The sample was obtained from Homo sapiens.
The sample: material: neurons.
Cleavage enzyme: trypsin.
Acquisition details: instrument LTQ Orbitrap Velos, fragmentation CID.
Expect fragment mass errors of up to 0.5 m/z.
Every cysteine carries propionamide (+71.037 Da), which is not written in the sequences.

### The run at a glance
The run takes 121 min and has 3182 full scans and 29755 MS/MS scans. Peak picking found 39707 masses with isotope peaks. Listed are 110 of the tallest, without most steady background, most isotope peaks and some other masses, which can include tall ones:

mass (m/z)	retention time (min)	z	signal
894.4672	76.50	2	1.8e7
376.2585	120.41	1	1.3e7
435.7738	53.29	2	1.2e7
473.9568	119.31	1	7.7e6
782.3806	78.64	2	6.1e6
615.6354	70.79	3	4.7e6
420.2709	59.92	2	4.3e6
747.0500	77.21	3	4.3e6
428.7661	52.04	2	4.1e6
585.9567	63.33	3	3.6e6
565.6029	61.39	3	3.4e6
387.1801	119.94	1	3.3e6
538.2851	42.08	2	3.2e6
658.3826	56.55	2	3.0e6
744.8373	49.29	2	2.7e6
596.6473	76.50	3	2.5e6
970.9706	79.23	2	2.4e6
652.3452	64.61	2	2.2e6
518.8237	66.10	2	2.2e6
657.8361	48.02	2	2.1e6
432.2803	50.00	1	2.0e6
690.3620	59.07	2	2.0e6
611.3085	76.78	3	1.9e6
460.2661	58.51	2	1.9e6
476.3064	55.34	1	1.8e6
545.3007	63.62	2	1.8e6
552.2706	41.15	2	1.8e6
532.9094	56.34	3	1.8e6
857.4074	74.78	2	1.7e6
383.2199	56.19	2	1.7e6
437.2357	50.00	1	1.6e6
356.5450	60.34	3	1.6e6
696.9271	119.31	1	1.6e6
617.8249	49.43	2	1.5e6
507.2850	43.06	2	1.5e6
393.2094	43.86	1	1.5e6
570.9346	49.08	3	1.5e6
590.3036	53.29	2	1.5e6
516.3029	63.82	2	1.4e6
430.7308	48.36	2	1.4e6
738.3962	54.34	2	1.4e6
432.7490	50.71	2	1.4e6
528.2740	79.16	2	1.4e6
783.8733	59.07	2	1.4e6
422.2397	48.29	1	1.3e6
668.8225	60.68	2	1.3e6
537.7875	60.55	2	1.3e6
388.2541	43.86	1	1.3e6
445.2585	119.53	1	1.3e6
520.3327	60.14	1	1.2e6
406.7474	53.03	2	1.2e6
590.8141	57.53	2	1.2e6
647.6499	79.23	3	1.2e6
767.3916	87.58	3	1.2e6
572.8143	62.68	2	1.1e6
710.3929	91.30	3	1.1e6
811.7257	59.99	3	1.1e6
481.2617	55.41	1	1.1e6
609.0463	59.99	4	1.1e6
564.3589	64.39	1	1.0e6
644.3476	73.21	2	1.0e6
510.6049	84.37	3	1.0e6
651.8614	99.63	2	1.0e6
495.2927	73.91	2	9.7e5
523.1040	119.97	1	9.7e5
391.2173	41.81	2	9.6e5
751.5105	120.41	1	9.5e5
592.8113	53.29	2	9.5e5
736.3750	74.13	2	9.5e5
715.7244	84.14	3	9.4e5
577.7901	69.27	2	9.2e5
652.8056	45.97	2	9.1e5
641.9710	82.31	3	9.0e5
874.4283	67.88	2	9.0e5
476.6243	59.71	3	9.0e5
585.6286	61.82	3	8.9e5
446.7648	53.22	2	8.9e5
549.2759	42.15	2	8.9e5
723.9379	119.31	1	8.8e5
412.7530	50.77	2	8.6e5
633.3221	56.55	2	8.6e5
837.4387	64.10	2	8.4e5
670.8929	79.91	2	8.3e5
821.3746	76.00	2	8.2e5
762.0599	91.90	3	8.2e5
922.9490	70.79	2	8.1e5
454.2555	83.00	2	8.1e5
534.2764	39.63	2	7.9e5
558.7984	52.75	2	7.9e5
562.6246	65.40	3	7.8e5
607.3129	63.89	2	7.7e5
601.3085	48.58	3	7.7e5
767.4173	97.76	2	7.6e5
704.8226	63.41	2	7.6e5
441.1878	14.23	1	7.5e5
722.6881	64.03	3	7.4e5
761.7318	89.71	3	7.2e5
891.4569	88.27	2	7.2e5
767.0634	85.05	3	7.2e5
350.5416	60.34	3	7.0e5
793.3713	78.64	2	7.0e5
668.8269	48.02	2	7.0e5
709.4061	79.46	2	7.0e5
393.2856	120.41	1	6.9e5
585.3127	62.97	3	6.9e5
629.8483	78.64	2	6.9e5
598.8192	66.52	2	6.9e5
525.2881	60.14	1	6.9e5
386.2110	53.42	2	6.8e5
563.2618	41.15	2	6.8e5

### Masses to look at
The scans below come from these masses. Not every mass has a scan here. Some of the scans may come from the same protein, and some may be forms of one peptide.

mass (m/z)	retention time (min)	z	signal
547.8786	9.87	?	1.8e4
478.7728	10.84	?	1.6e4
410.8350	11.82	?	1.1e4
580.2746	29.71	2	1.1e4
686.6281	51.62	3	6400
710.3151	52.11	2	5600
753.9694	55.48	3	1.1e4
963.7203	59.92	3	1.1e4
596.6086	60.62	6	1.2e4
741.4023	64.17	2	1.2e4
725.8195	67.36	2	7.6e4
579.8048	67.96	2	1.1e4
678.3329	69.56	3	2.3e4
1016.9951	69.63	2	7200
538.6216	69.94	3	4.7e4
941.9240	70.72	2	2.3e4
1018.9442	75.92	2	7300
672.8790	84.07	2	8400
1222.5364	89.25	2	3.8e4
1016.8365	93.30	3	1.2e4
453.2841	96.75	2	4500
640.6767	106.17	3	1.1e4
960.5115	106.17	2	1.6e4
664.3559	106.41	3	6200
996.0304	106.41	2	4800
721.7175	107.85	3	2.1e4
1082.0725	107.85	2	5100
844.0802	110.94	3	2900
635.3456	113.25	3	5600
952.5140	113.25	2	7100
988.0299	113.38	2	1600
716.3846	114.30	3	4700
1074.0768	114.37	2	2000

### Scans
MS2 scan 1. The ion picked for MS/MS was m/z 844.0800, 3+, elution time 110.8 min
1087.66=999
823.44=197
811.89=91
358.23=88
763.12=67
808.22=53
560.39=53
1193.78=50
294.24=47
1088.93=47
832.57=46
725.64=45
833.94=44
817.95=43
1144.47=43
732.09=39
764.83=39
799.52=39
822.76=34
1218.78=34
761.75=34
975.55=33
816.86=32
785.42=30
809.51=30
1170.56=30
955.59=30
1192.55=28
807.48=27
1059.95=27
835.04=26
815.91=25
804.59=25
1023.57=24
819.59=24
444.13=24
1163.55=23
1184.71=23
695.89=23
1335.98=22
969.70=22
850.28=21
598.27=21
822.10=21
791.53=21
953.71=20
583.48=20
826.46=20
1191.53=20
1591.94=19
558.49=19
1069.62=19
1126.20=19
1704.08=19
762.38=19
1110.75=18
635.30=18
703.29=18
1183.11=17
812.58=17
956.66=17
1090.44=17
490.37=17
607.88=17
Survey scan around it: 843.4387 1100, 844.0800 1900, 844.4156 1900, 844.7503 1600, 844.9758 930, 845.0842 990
Fragment ions:
* 358.23 = b3+
* 583.48 = y5+
* 732.09 = b13++
* 785.42 = y7+
* 816.86 = b15++
* 955.59 = y9+
* 956.66 = y9+ isotope
* 1163.55 = b10+
Possible identities:
  M[+15.9949]PIPELDLSELEGLGLSDTATYK plus a sodium ion in place of a proton (+21.982 Da), site not determined | uncertain, 40%
Protein: Protein AF1q (MLLT11, Q13015), if the peptide is right

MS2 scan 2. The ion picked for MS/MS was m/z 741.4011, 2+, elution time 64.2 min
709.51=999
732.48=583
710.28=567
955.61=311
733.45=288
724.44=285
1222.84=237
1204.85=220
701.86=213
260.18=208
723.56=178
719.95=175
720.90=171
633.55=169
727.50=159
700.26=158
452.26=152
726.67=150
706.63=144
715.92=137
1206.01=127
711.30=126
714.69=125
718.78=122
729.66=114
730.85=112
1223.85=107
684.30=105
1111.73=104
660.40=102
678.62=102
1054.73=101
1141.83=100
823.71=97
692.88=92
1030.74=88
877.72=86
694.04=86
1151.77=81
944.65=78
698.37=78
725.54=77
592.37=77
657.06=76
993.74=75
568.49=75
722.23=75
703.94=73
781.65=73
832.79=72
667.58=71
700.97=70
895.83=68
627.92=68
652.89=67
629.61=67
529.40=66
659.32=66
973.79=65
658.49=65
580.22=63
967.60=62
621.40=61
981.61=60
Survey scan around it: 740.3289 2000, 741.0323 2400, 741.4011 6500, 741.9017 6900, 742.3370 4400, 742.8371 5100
Fragment ions:
* 260.18 = y3+
* 568.49 = a7+
* 659.32 = y8+
* 724.44 = b9+
* 725.54 = b9+ isotope
* 732.48 = precursor-H2O++
* 993.74 = b12+
* 1111.73 = y14+
* 1151.77 = b14+
* 1204.85 = b15-H2O+
* 1206.01 = b15-H2O+ isotope
* 1222.84 = b15+
* 1223.85 = b15+ isotope
Possible identities:
  LASVPAGGAVAVSAAPGS | favoured, 70%
Protein: Large ribosomal subunit protein P2 (RPLP2, P05387), if the peptide is right

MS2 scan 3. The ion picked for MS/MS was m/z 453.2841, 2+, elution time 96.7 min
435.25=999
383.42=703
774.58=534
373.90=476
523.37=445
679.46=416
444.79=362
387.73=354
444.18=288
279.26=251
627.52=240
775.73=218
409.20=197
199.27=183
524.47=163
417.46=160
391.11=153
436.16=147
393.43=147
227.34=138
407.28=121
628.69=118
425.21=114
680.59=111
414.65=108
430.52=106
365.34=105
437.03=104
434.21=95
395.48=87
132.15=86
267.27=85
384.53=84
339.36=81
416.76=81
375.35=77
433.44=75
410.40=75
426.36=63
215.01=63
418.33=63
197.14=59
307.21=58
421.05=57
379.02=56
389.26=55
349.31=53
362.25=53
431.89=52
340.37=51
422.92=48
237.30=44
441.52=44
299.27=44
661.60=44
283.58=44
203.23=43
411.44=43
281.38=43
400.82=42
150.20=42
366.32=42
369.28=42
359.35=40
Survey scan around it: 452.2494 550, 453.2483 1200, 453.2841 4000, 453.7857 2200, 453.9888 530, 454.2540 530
Fragment ions:
* 132.15 = y1+
* 199.27 = a2+
* 227.34 = b2+
* 279.26 = y2+
* 365.34 = b3-H2O+
* 383.42 = b3+
* 384.53 = b3+ isotope
* 426.36 = y3+
* 523.37 = y4+
* 524.47 = y4+ isotope
* 627.52 = b5+
* 628.69 = b5+ isotope
* 679.46 = y5+
* 680.59 = y5+ isotope
* 774.58 = b6+
* 775.73 = b6+ isotope
Possible identities:
  IIRPFFL | uncertain, 50%
  LLRPFFL | uncertain, 50%
The sequence fits with Ile and with Leu.
Protein: Receptor expression-enhancing protein 5 (REEP5, Q00765) (or a close relative)

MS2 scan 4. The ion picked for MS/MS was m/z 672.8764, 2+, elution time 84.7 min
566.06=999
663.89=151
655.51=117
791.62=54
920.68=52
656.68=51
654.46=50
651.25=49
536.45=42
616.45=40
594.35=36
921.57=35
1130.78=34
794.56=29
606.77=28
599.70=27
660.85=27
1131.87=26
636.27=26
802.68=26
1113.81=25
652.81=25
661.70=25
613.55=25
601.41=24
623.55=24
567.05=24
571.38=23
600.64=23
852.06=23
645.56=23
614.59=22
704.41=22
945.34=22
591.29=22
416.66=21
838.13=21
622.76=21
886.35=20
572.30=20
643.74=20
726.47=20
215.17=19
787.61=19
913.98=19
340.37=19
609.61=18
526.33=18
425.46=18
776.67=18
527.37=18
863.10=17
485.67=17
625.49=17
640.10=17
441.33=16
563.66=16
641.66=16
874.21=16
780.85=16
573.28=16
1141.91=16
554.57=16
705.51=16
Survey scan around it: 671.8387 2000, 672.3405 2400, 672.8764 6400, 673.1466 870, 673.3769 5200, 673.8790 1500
Fragment ions:
* 536.45 = b5-H2O+
* 566.06 = y10++
* 616.45 = y11++
* 663.89 = precursor-H2O++
* 791.62 = y7+
* 920.68 = y8+
* 921.57 = y8+ isotope
* 1130.78 = y10+
* 1131.87 = y10+ isotope
Possible identities:
  ITPIEIDM[+15.9949]IVGK | secure, 99%
Protein: Profilin-2 (PFN2, P35080)

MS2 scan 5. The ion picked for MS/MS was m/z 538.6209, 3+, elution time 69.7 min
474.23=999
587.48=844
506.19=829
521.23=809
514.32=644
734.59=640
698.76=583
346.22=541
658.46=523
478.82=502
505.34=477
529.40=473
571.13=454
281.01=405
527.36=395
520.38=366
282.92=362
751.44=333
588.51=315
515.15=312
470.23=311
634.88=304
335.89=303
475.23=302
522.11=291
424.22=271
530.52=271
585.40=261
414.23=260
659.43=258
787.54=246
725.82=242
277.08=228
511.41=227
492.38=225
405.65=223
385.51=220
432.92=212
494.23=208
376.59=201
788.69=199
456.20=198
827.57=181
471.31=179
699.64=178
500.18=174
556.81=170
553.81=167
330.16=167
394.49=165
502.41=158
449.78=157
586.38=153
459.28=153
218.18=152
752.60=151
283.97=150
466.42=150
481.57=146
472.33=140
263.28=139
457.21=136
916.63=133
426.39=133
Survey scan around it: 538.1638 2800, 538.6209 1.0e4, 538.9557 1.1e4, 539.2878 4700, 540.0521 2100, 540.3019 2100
Fragment ions:
* 218.18 = y2+
* 346.22 = y3+
* 394.49 = y7++
* 414.23 = b7++
* 456.20 = y4-H2O+
* 470.23 = b4+
* 474.23 = y4+
* 475.23 = y4+ isotope
* 478.82 = b8++
* 514.32 = b9++
* 571.13 = b10++
* 585.40 = b5+
* 587.48 = y5+
* 588.51 = y5+ isotope
* 634.88 = b11++
* 658.46 = y6+
* 659.43 = y6+ isotope
* 698.76 = b12++
* 734.59 = b13++
* 787.54 = y7+
* 827.57 = b7+
* 916.63 = y8+
Possible identities:
  NKLNDLEEALQQAK | secure, 99%
Protein: Keratin, type II cytoskeletal 2 epidermal (KRT2, P35908) (or a close relative), a common contaminant

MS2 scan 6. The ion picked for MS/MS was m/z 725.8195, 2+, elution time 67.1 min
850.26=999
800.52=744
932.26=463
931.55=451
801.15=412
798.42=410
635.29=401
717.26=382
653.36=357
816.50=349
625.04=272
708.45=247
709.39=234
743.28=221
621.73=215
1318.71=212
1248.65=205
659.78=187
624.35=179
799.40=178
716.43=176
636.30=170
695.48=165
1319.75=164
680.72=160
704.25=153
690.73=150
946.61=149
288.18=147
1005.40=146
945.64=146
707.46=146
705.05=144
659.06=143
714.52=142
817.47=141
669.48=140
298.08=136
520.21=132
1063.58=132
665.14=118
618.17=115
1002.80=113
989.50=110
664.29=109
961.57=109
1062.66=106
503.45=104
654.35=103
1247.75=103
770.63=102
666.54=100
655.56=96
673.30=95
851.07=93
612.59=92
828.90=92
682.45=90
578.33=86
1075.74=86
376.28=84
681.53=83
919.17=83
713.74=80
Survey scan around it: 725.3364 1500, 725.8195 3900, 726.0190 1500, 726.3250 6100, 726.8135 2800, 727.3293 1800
Fragment ions:
* 376.28 = b3+
* 520.21 = y5+
* 635.29 = y6+
* 653.36 = b5+
* 654.35 = b5+ isotope
* 717.26 = precursor-H2O++
* 798.42 = y7+
* 799.40 = y7+ isotope
* 816.50 = b6+
* 817.47 = b6+ isotope
* 931.55 = b7+
* 961.57 = y8+
* 1062.66 = b8+
* 1247.75 = b10+
* 1318.71 = b11+
* 1319.75 = b11+ isotope
Possible identities:
  VYINYYDMNAAN | secure, 99%
Protein: Macrophage migration inhibitory factor (MIF, P14174)

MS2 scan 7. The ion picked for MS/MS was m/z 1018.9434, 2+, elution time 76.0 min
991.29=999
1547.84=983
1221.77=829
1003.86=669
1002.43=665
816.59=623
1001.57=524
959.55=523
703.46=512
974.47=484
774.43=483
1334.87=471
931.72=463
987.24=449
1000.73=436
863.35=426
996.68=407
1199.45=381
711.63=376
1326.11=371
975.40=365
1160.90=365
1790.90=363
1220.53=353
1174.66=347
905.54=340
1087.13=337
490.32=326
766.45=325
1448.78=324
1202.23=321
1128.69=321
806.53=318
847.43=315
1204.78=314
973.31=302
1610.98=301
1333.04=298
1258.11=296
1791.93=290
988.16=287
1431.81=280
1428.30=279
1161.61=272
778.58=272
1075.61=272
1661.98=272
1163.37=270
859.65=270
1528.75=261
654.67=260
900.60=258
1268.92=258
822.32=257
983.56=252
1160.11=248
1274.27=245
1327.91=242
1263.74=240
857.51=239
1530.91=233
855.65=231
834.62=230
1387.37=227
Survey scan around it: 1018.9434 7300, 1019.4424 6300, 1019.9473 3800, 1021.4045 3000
Relative to scan 6, the neutral mass is about 586.25 Da heavier. Shared peaks include scan 6's b6+ and b7+. Shifted by that mass: scan 6's y6+ to 1221.77 (y11+ here).
Fragment ions:
* 490.32 = y4+
* 703.46 = y6+
* 774.43 = y7+
* 816.59 = b6+
* 931.72 = b7+
* 959.55 = y9+
* 1174.66 = b9-H2O+
* 1221.77 = y11+
* 1263.74 = b10+
* 1334.87 = b11+
* 1431.81 = b12-NH3+
* 1448.78 = b12+
* 1530.91 = b13-NH3+
* 1547.84 = y13+ or b13+
* 1661.98 = y14+
* 1790.90 = b15+
* 1791.93 = b15+ isotope
Possible identities:
  VYINYYDM[+15.9949]NAANVGWNN | secure, 99%
Protein: Macrophage migration inhibitory factor (MIF, P14174)

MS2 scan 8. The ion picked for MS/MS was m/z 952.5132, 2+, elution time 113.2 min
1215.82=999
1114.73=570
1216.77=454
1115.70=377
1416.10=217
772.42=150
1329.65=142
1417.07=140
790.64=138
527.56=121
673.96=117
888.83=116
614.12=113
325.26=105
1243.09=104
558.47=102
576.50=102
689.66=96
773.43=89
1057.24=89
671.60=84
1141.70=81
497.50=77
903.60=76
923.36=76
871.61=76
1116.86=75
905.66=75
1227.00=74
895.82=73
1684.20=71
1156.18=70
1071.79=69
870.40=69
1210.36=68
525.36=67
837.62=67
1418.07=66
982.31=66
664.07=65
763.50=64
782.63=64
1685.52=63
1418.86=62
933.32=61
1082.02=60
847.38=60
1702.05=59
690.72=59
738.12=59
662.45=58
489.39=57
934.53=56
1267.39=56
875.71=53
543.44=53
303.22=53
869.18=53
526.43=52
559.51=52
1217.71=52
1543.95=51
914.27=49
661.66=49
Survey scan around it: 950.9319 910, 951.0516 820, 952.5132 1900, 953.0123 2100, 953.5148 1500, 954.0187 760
Fragment ions:
* 303.22 = y3+
* 489.39 = b5+
* 558.47 = b6-H2O+
* 576.50 = b6+
* 661.66 = a7+
* 662.45 = y6+
* 671.60 = b7-H2O+
* 689.66 = b7+
* 772.42 = b8-H2O+ or y14++
* 790.64 = b8+
* 895.82 = y16++
* 1114.73 = y10+
* 1115.70 = y10+ isotope
* 1215.82 = y11+
* 1216.77 = y11+ isotope
* 1243.09 = b12+
* 1416.10 = y13+
* 1417.07 = y13+ isotope
* 1543.95 = y14+
* 1684.20 = b16-NH3+
Possible identities:
  GGVFQSITPIEIDMIVGK | probable, 90%
Protein: Profilin-2 (PFN2, P35080)

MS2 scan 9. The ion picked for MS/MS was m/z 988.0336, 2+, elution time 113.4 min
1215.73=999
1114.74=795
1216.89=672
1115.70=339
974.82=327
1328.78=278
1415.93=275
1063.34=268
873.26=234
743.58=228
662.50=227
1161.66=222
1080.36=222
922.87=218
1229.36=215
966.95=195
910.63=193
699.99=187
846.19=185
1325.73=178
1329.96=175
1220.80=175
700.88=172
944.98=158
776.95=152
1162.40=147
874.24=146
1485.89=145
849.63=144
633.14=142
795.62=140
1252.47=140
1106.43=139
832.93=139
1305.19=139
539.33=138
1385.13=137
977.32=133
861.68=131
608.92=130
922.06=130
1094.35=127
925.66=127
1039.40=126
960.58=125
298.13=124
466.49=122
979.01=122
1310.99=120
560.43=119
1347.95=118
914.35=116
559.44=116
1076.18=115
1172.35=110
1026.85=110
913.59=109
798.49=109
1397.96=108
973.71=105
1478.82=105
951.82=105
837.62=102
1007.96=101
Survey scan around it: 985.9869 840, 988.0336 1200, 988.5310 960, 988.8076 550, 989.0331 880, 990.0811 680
Relative to scan 8, the neutral mass is about 71.04 Da heavier. The peaks in common include that scan's y6+, y10+, y11+ and y13+. Shifted by that mass: scan 8's b5+ to 560.43 (b6+ here), b8+ to 861.68 (b9+ here).
Fragment ions:
* 560.43 = b6+
* 662.50 = y6+
* 846.19 = y15++
* 861.68 = b9+
* 979.01 = precursor-H2O++
* 1114.74 = y10+
* 1115.70 = y10+ isotope
* 1215.73 = y11+
* 1216.89 = y11+ isotope
* 1328.78 = y12+
* 1329.96 = y12+ isotope
* 1415.93 = y13+
Possible identities:
  AGGVFQSITPIEIDMIVGK | favoured, 75%
Protein: Profilin-2 (PFN2, P35080), if the peptide is right

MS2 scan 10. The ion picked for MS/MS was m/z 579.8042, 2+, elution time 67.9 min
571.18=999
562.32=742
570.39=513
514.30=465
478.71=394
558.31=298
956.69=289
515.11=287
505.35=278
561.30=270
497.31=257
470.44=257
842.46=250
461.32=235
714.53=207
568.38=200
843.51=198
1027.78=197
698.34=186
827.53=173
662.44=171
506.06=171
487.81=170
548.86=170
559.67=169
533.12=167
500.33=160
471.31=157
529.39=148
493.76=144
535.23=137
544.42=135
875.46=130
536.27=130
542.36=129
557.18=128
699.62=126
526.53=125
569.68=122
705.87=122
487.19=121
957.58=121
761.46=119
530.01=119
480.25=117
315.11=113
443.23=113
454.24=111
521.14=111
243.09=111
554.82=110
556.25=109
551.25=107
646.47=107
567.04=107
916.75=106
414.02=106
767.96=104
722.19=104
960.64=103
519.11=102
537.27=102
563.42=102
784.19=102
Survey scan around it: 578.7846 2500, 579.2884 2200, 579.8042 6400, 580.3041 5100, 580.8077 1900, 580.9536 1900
Against scan 5, this peptide measures about 455.25 Da lighter. Shared peaks include scan 5's b4+, b7+ and b8++. Moved by the same mass: that scan's y8+ to 461.32 (y4+ here).
Fragment ions:
* 243.09 = b2+
* 461.32 = y4+
* 470.44 = b4+
* 478.71 = b8++
* 568.38 = b5-NH3+
* 571.18 = precursor-H2O++
* 827.53 = b7+
* 916.75 = y8+
* 956.69 = b8+
* 957.58 = b8+ isotope
Possible identities:
  NKLNDLEEAL | secure, 98%
Protein: Keratin, type II cytoskeletal 2 epidermal (KRT2, P35908) (or a close relative), a common contaminant

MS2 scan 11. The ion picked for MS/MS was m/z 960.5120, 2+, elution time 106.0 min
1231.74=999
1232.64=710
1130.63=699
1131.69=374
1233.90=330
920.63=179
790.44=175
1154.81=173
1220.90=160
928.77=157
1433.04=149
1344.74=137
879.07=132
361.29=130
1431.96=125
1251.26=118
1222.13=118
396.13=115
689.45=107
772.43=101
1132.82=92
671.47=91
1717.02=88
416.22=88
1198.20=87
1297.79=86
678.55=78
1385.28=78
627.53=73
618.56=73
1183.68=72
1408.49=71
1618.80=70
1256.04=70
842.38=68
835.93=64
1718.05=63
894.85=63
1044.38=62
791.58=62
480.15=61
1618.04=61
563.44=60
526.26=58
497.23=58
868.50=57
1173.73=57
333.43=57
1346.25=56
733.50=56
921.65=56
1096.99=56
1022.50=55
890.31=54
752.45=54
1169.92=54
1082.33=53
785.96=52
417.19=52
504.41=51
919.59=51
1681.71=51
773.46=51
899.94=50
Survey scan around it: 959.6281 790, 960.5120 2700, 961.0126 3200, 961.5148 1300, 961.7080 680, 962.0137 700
Compared with scan 8, the neutral mass is about 16.00 Da heavier. Shared peaks include that scan's b7+ and b8+. Shifted by that mass: that scan's y6+ to 678.55, y10+ to 1130.63, y11+ to 1231.74, y13+ to 1431.96.
Fragment ions:
* 333.43 = a4+
* 361.29 = b4+
* 416.22 = y4+
* 563.44 = y5+
* 671.47 = b7-H2O+
* 678.55 = y6+
* 689.45 = b7+
* 772.43 = b8-H2O+
* 790.44 = b8+
* 920.63 = y8+
* 921.65 = y8+ isotope
* 1130.63 = y10+
* 1131.69 = y10+ isotope
* 1231.74 = y11+
* 1232.64 = y11+ isotope
* 1344.74 = y12+
* 1431.96 = y13+
* 1618.04 = b15+
* 1717.02 = b16+
* 1718.05 = b16+ isotope
Possible identities:
  GGVFQSITPIEIDM[+15.9949]IVGK | secure, 99%
Protein: Profilin-2 (PFN2, P35080)

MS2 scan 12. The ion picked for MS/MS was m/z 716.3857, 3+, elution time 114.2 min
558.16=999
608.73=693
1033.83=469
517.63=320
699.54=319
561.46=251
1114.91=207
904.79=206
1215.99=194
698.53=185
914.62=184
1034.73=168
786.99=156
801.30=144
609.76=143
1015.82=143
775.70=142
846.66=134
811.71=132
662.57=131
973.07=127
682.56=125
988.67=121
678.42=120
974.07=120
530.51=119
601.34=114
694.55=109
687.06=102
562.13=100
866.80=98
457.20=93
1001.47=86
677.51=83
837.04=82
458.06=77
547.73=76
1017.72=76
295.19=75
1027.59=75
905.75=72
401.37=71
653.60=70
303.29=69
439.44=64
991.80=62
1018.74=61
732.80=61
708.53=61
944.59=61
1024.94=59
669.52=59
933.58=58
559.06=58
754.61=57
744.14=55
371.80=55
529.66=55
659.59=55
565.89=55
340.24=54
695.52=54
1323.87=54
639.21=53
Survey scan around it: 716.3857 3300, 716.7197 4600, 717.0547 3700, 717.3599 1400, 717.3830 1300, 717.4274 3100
Against scan 8, this peptide measures about 243.12 Da heavier. Shared peaks include that scan's y6+, y10+ and y11+. Shifted by that mass: that scan's b8+ to 1033.83 (b11+ here).
Fragment ions:
* 439.44 = b6-H2O+
* 517.63 = b11++
* 529.66 = y5-H2O+
* 530.51 = y5-NH3+
* 558.16 = y10++
* 608.73 = y11++
* 662.57 = y6+
* 687.06 = b14++
* 708.53 = y13++
* 775.70 = y7+
* 801.30 = b16++
* 866.80 = b17++
* 904.79 = y8+
* 905.75 = y8+ isotope
* 1001.47 = b20++
* 1015.82 = b11-H2O+
* 1017.72 = y9+
* 1018.74 = y9+ isotope
* 1033.83 = b11+
* 1034.73 = b11+ isotope
* 1114.91 = y10+
* 1215.99 = y11+
Possible identities:
  ATAGGVFQSITPIEIDMIVGK | secure, 99%
Protein: Profilin-2 (PFN2, P35080)

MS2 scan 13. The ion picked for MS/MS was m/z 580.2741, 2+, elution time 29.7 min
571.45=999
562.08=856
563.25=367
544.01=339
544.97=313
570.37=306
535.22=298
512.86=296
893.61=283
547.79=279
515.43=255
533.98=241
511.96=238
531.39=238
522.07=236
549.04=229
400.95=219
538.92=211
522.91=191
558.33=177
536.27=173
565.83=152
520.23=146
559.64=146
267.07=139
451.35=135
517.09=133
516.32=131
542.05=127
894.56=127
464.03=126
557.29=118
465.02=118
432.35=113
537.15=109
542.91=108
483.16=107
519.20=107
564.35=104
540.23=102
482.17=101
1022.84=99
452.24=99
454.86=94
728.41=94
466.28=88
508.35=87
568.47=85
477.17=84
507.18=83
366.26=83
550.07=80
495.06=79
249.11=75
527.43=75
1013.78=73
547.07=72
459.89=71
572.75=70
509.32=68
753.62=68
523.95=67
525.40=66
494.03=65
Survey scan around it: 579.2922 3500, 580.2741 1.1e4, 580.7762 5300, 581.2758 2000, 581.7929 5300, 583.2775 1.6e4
Fragment ions:
* 249.11 = b2-H2O+
* 267.07 = b2+
* 432.35 = y4+
* 482.17 = b4+
* 511.96 = y9++
* 571.45 = precursor-H2O++
* 728.41 = b6+
* 893.61 = y8+
* 894.56 = y8+ isotope
* 1013.78 = b9+
Possible identities:
  HESQMDSVVK | secure, 99%
Protein: Receptor expression-enhancing protein 5 (REEP5, Q00765)

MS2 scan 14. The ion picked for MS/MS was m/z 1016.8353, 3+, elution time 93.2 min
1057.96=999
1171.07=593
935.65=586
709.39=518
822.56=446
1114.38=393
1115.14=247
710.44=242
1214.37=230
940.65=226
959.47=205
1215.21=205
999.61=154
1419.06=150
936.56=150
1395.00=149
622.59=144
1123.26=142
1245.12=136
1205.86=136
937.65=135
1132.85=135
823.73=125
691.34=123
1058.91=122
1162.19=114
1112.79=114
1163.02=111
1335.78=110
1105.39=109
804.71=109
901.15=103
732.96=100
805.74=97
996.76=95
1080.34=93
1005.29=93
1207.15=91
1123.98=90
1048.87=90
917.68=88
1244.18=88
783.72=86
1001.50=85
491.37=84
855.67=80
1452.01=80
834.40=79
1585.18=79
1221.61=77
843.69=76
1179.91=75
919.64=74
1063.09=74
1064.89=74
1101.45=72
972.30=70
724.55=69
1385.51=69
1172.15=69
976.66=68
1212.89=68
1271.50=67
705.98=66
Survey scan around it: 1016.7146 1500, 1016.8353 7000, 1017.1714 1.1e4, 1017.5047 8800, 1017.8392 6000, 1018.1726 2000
Fragment ions:
* 491.37 = y4+ or b4+
* 622.59 = y5+
* 691.34 = b6+ or y6-H2O+
* 709.39 = y6+
* 710.44 = y6+ isotope
* 724.55 = y13-H2O++
* 804.71 = b7+
* 822.56 = y7+
* 823.73 = y7+ isotope
* 917.68 = y8-H2O+
* 935.65 = y8+
* 936.56 = y8+ isotope
* 1048.87 = b19-H2O++
* 1057.96 = b19++
* 1105.39 = b20-H2O++
* 1114.38 = b20++
* 1123.26 = y20++
* 1132.85 = b10+
* 1171.07 = b21++
* 1179.91 = y21++
* 1214.37 = b22++
* 1244.18 = y22++
* 1385.51 = b25-H2O++
* 1419.06 = y25++
Possible identities:
  VLYDAEISQIHQSVTDTNVILSMDNSR | probable, 90%
Protein: Keratin, type II cytoskeletal 2 epidermal (KRT2, P35908) (or a close relative), a common contaminant

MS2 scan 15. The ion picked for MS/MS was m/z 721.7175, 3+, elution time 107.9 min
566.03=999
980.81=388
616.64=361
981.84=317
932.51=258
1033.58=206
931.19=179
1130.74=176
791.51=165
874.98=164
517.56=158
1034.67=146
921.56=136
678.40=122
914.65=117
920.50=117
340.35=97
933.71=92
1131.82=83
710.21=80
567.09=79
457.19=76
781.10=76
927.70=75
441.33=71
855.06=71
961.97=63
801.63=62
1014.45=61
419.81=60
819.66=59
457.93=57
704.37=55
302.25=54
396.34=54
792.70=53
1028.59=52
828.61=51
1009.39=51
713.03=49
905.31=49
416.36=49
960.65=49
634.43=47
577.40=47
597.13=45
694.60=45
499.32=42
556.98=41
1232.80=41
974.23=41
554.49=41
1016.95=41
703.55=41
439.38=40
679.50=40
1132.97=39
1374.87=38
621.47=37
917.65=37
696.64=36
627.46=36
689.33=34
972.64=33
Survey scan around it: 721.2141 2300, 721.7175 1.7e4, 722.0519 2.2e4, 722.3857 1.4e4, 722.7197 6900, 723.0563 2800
Compared with scan 12, this peptide measures about 16.00 Da heavier. Moved by the same mass, divided by the ion's charge: that scan's y6+ to 678.40, y7+ to 791.51, y8+ to 920.50, y11++ to 616.64.
Fragment ions:
* 396.34 = y7++
* 416.36 = y4+
* 457.19 = b6+
* 517.56 = b11++ or y9++
* 566.03 = y10++ or b12++
* 616.64 = y11++
* 678.40 = y6+
* 679.50 = y6+ isotope
* 704.37 = a8+
* 791.51 = y7+
* 792.70 = y7+ isotope
* 920.50 = y8+
* 931.19 = b18++
* 932.51 = b10+
* 933.71 = b10+ isotope
* 960.65 = y18++
* 980.81 = b19++
* 1033.58 = y9+ or b11+
* 1130.74 = y10+ or b12+
Possible identities:
  ATAGGVFQSITPIEIDM[+15.9949]IVGK | secure, 99%
Protein: Profilin-2 (PFN2, P35080)

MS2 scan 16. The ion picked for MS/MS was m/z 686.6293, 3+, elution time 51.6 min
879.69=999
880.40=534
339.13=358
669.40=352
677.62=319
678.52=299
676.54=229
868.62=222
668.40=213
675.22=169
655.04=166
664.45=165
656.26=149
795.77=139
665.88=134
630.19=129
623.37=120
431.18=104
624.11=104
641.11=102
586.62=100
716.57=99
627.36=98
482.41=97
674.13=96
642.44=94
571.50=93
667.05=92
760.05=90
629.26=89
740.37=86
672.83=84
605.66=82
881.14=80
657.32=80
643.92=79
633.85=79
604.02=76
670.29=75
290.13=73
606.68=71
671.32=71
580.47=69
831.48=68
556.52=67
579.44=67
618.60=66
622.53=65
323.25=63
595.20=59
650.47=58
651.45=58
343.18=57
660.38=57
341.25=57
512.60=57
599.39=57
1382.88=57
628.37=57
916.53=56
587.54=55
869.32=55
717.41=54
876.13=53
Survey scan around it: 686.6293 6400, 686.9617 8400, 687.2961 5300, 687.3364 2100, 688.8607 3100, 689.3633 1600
Fragment ions:
* 339.13 = y6++
* 482.41 = y4+
* 579.44 = y5+
* 599.39 = a7+
* 627.36 = b7+ or b13++
* 630.19 = y11++
* 676.54 = y6+
* 716.57 = y13++
* 740.37 = b15++
* 760.05 = y14++
* 795.77 = y15++
* 879.69 = y17++
Possible identities:
  GDQPAASGDSDDDEPPPLPR with a sodium ion in place of a proton (+21.982 Da) (unlocalised) | uncertain, 40%
Protein: Membrane-associated progesterone receptor component 1 (PGRMC1, O00264), if the peptide is right

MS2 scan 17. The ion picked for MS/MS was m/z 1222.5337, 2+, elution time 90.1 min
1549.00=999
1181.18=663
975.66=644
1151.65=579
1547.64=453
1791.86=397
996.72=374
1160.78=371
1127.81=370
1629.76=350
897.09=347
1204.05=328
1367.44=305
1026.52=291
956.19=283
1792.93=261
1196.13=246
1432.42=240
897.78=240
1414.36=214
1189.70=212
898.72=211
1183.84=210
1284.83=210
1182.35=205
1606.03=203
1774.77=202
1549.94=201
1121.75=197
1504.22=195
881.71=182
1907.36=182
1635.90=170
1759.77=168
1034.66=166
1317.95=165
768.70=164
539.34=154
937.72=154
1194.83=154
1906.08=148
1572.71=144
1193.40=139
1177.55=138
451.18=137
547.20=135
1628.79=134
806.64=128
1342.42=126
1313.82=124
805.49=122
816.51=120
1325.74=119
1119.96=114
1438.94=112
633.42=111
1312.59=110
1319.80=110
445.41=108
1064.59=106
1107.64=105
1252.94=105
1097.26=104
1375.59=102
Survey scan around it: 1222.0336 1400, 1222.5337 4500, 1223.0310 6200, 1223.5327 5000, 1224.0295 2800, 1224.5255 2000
Fragment ions: no assignments
Possible identities: unidentified

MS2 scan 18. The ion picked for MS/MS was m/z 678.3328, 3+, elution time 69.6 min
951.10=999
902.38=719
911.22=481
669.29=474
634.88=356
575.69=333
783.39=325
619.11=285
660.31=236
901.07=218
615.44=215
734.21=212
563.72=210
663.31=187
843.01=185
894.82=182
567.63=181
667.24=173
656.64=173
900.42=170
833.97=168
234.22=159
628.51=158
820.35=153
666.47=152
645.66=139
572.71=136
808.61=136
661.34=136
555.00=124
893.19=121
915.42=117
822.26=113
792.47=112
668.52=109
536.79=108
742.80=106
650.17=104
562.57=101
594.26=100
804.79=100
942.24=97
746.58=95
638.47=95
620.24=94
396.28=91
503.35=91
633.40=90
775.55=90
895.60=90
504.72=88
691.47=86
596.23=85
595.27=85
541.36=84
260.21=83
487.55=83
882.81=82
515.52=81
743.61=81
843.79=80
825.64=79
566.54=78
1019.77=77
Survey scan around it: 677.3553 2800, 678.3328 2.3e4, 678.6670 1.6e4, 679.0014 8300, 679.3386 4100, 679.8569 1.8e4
Fragment ions:
* 234.22 = y2+
* 566.54 = b10++
* 615.44 = y11++
* 691.47 = b6+
* 742.80 = b13++
* 783.39 = b14-H2O++
* 792.47 = b14++
* 843.01 = b15++
* 900.42 = b16++
* 911.22 = y16++
* 951.10 = b17++
* 1019.77 = b9+
Possible identities:
  VLYDAEISQIHQSVTDTN | secure, 99%
Protein: Keratin, type II cytoskeletal 2 epidermal (KRT2, P35908) (or a close relative), a common contaminant

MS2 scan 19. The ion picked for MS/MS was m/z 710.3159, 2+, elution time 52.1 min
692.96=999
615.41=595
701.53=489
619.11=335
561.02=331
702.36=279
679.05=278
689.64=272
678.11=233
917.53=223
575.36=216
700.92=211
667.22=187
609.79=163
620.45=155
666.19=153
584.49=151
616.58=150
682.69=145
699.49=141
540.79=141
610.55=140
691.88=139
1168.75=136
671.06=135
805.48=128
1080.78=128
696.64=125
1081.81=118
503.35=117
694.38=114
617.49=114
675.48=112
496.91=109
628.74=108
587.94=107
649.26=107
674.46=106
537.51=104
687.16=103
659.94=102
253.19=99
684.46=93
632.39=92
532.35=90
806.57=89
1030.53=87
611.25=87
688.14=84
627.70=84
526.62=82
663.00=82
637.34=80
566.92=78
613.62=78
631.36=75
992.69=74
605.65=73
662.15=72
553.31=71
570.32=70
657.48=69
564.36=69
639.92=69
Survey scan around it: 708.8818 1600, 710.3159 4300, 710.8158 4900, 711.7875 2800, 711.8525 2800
Fragment ions:
* 253.19 = y2+
* 503.35 = y4+
* 615.41 = b5+
* 616.58 = b5+ isotope
* 631.36 = y5+
* 684.46 = b6-H2O+
* 701.53 = precursor-H2O++
* 805.48 = y7+
* 917.53 = b8+
Possible identities:
  M[+15.9949]RDPVSSQYSSF | secure, 98%
Protein: Protein AF1q (MLLT11, Q13015)

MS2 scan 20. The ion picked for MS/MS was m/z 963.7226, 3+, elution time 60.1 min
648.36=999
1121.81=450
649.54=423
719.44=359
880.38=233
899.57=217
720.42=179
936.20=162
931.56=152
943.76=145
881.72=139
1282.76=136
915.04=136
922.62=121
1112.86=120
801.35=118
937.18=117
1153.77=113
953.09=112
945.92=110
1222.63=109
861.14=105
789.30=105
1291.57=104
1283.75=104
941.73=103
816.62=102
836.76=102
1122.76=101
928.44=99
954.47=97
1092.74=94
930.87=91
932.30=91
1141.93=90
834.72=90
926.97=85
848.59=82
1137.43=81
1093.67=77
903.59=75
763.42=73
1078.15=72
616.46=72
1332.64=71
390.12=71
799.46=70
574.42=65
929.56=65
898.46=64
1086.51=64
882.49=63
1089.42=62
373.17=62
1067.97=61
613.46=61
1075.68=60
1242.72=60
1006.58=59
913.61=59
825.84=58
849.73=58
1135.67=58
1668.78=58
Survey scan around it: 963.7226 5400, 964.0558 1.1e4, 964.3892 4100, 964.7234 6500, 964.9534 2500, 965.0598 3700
Fragment ions:
* 390.12 = b3+
* 648.36 = y5+
* 649.54 = y5+ isotope
* 719.44 = y6+
* 720.42 = y6+ isotope
* 763.42 = b6-H2O+
* 825.84 = b14-H2O++
* 834.72 = b14++
* 848.59 = y7+
* 849.73 = y7+ isotope
* 880.38 = b7+
* 899.57 = b15++
* 1006.58 = b9-H2O+
* 1092.74 = y9+
* 1093.67 = y9+ isotope
* 1112.86 = y19++ or b19-H2O++
* 1121.81 = b19++
* 1282.76 = b11+
* 1283.75 = b11+ isotope
* 1332.64 = y11-H2O+
* 1668.78 = b14+
Possible identities:
  EM[+15.9949]LM[+15.9949]EDVGSEEEQEEEDEAPFQEK | probable, 90%
Protein: Nuclear ubiquitous casein and cyclin-dependent kinase substrate 1 (NUCKS1, Q9H1E3)

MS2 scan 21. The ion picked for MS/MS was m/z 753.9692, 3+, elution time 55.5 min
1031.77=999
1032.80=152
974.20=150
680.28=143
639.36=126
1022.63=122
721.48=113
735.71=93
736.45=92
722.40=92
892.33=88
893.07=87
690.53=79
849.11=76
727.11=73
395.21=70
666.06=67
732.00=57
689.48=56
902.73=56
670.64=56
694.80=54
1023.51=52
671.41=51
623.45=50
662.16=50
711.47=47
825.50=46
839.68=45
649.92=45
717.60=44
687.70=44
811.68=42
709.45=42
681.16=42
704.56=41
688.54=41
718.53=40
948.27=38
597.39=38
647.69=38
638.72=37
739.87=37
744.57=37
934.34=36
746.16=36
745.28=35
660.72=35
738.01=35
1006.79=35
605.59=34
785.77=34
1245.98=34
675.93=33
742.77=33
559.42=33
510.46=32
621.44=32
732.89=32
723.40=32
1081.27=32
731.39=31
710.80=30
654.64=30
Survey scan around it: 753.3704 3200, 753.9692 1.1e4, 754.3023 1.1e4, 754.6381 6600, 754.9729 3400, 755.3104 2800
Fragment ions:
* 395.21 = y3+
* 639.36 = y5+
* 711.47 = y12++
* 736.45 = y6-H2O+
* 892.33 = y15++
* 974.20 = y16++
* 1022.63 = y17-H2O++
* 1031.77 = y17++
Possible identities:
  VVDYSQFQESDDADEDYGR and a sodium ion in place of a proton (+21.982 Da), position not fixed by the fragments | probable, 90%
Protein: Nuclear ubiquitous casein and cyclin-dependent kinase substrate 1 (NUCKS1, Q9H1E3)

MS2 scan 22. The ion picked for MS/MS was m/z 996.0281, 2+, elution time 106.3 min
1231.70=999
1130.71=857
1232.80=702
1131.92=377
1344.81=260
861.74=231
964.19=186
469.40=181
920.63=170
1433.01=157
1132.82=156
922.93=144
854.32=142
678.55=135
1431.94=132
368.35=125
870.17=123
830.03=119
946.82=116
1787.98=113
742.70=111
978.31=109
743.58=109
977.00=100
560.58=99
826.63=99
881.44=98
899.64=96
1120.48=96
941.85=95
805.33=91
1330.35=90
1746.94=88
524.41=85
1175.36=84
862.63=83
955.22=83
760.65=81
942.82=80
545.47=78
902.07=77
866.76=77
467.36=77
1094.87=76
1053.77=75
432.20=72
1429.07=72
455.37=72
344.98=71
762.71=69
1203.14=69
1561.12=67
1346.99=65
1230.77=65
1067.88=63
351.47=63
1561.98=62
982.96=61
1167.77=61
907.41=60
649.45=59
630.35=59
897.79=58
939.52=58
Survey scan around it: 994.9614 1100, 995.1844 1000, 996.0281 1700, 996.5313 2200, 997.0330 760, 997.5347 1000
Compared with scan 11, this peptide measures about 71.03 Da heavier. Shared peaks include that scan's y6+, y8+, y10+, y11+, y12+ and y13+. Moved by the same mass: that scan's b4+ to 432.20 (b5+ here), b7+ to 760.65 (b8+ here), b8+ to 861.74 (b9+ here), b16+ to 1787.98 (b17+ here).
Fragment ions:
* 432.20 = b5+
* 545.47 = y5-H2O+
* 560.58 = b6+
* 630.35 = b7-NH3+
* 678.55 = y6+
* 742.70 = b8-H2O+
* 760.65 = b8+
* 854.32 = y15++
* 861.74 = b9+
* 862.63 = b9+ isotope
* 920.63 = y8+
* 1053.77 = b11-H2O+
* 1130.71 = y10+
* 1231.70 = y11+
* 1232.80 = y11+ isotope
* 1344.81 = y12+
* 1429.07 = b14+
* 1431.94 = y13+
* 1787.98 = b17+
Possible identities:
  AGGVFQSITPIEIDM[+15.9949]IVGK | secure, 99%
Protein: Profilin-2 (PFN2, P35080)

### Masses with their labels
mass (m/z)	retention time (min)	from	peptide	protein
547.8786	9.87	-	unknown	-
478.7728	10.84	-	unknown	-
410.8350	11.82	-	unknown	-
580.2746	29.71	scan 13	HESQMDSVVK	REEP5
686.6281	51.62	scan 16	GDQPAASGDSDDDEPPPLPR, carrying a sodium ion in place of a proton (+21.982 Da) at an undetermined site (only a guess)	PGRMC1, if the peptide is right
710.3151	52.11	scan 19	M[+15.9949]RDPVSSQYSSF	MLLT11
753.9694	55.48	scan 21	VVDYSQFQESDDADEDYGR plus a sodium ion in place of a proton (+21.982 Da), site not determined	NUCKS1
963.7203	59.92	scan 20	EM[+15.9949]LM[+15.9949]EDVGSEEEQEEEDEAPFQEK	NUCKS1
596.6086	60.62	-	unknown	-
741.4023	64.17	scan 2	LASVPAGGAVAVSAAPGS (uncertain)	RPLP2, if the peptide is right
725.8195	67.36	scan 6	VYINYYDMNAAN	MIF
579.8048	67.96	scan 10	NKLNDLEEAL	KRT2 (or a close relative), a contaminant
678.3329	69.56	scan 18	VLYDAEISQIHQSVTDTN	KRT2 (or a close relative), a contaminant
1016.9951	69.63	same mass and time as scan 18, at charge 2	VLYDAEISQIHQSVTDTN	KRT2 (or a close relative), a contaminant
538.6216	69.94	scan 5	NKLNDLEEALQQAK	KRT2 (or a close relative), a contaminant
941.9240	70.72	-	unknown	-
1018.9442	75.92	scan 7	VYINYYDM[+15.9949]NAANVGWNN	MIF
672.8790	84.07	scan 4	ITPIEIDM[+15.9949]IVGK	PFN2
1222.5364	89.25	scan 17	unknown	-
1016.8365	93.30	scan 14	VLYDAEISQIHQSVTDTNVILSMDNSR	KRT2 (or a close relative), a contaminant
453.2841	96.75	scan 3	IIRPFFL (I or L uncertain)	REEP5 (or a close relative)
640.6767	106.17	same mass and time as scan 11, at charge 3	GGVFQSITPIEIDM[+15.9949]IVGK	PFN2
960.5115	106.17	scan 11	GGVFQSITPIEIDM[+15.9949]IVGK	PFN2
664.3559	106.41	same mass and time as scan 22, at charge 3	AGGVFQSITPIEIDM[+15.9949]IVGK	PFN2
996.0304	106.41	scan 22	AGGVFQSITPIEIDM[+15.9949]IVGK	PFN2
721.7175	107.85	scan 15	ATAGGVFQSITPIEIDM[+15.9949]IVGK	PFN2
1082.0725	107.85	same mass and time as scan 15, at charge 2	ATAGGVFQSITPIEIDM[+15.9949]IVGK	PFN2
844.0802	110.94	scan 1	M[+15.9949]PIPELDLSELEGLGLSDTATYK plus a sodium ion in place of a proton (+21.982 Da), site not determined (only a guess)	MLLT11, if the peptide is right
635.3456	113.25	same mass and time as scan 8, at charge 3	GGVFQSITPIEIDMIVGK	PFN2
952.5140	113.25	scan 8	GGVFQSITPIEIDMIVGK	PFN2
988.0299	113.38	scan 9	AGGVFQSITPIEIDMIVGK (uncertain)	PFN2, if the peptide is right
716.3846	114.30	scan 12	ATAGGVFQSITPIEIDMIVGK	PFN2
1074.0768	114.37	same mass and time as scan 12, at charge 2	ATAGGVFQSITPIEIDMIVGK	PFN2

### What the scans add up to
- Scans 3 and 13: 2 peptides of Receptor expression-enhancing protein 5 (REEP5, Q00765). These scans cover residues 140-146 and 148-157 of its 189 residues. 1 of the peptides could also come from a close relative.
- Scans 4, 8, 11, 12, 15 and 22: 4 peptides of Profilin-2 (PFN2, P35080). These scans cover residues 34-54 of its 140 residues. Scan 9 may belong here too.
- Scans 5, 10, 14 and 18: 4 peptides of Keratin, type II cytoskeletal 2 epidermal (KRT2, P35908), a common contaminant. These scans cover residues 315-341 and 440-453 of its 639 residues.
- Scans 6 and 7: 2 peptides of Macrophage migration inhibitory factor (MIF, P14174). These scans cover residues 95-111 of its 115 residues.
- Scans 20 and 21: 2 peptides of Nuclear ubiquitous casein and cyclin-dependent kinase substrate 1 (NUCKS1, Q9H1E3). These scans cover residues 10-28 and 105-128 of its 243 residues.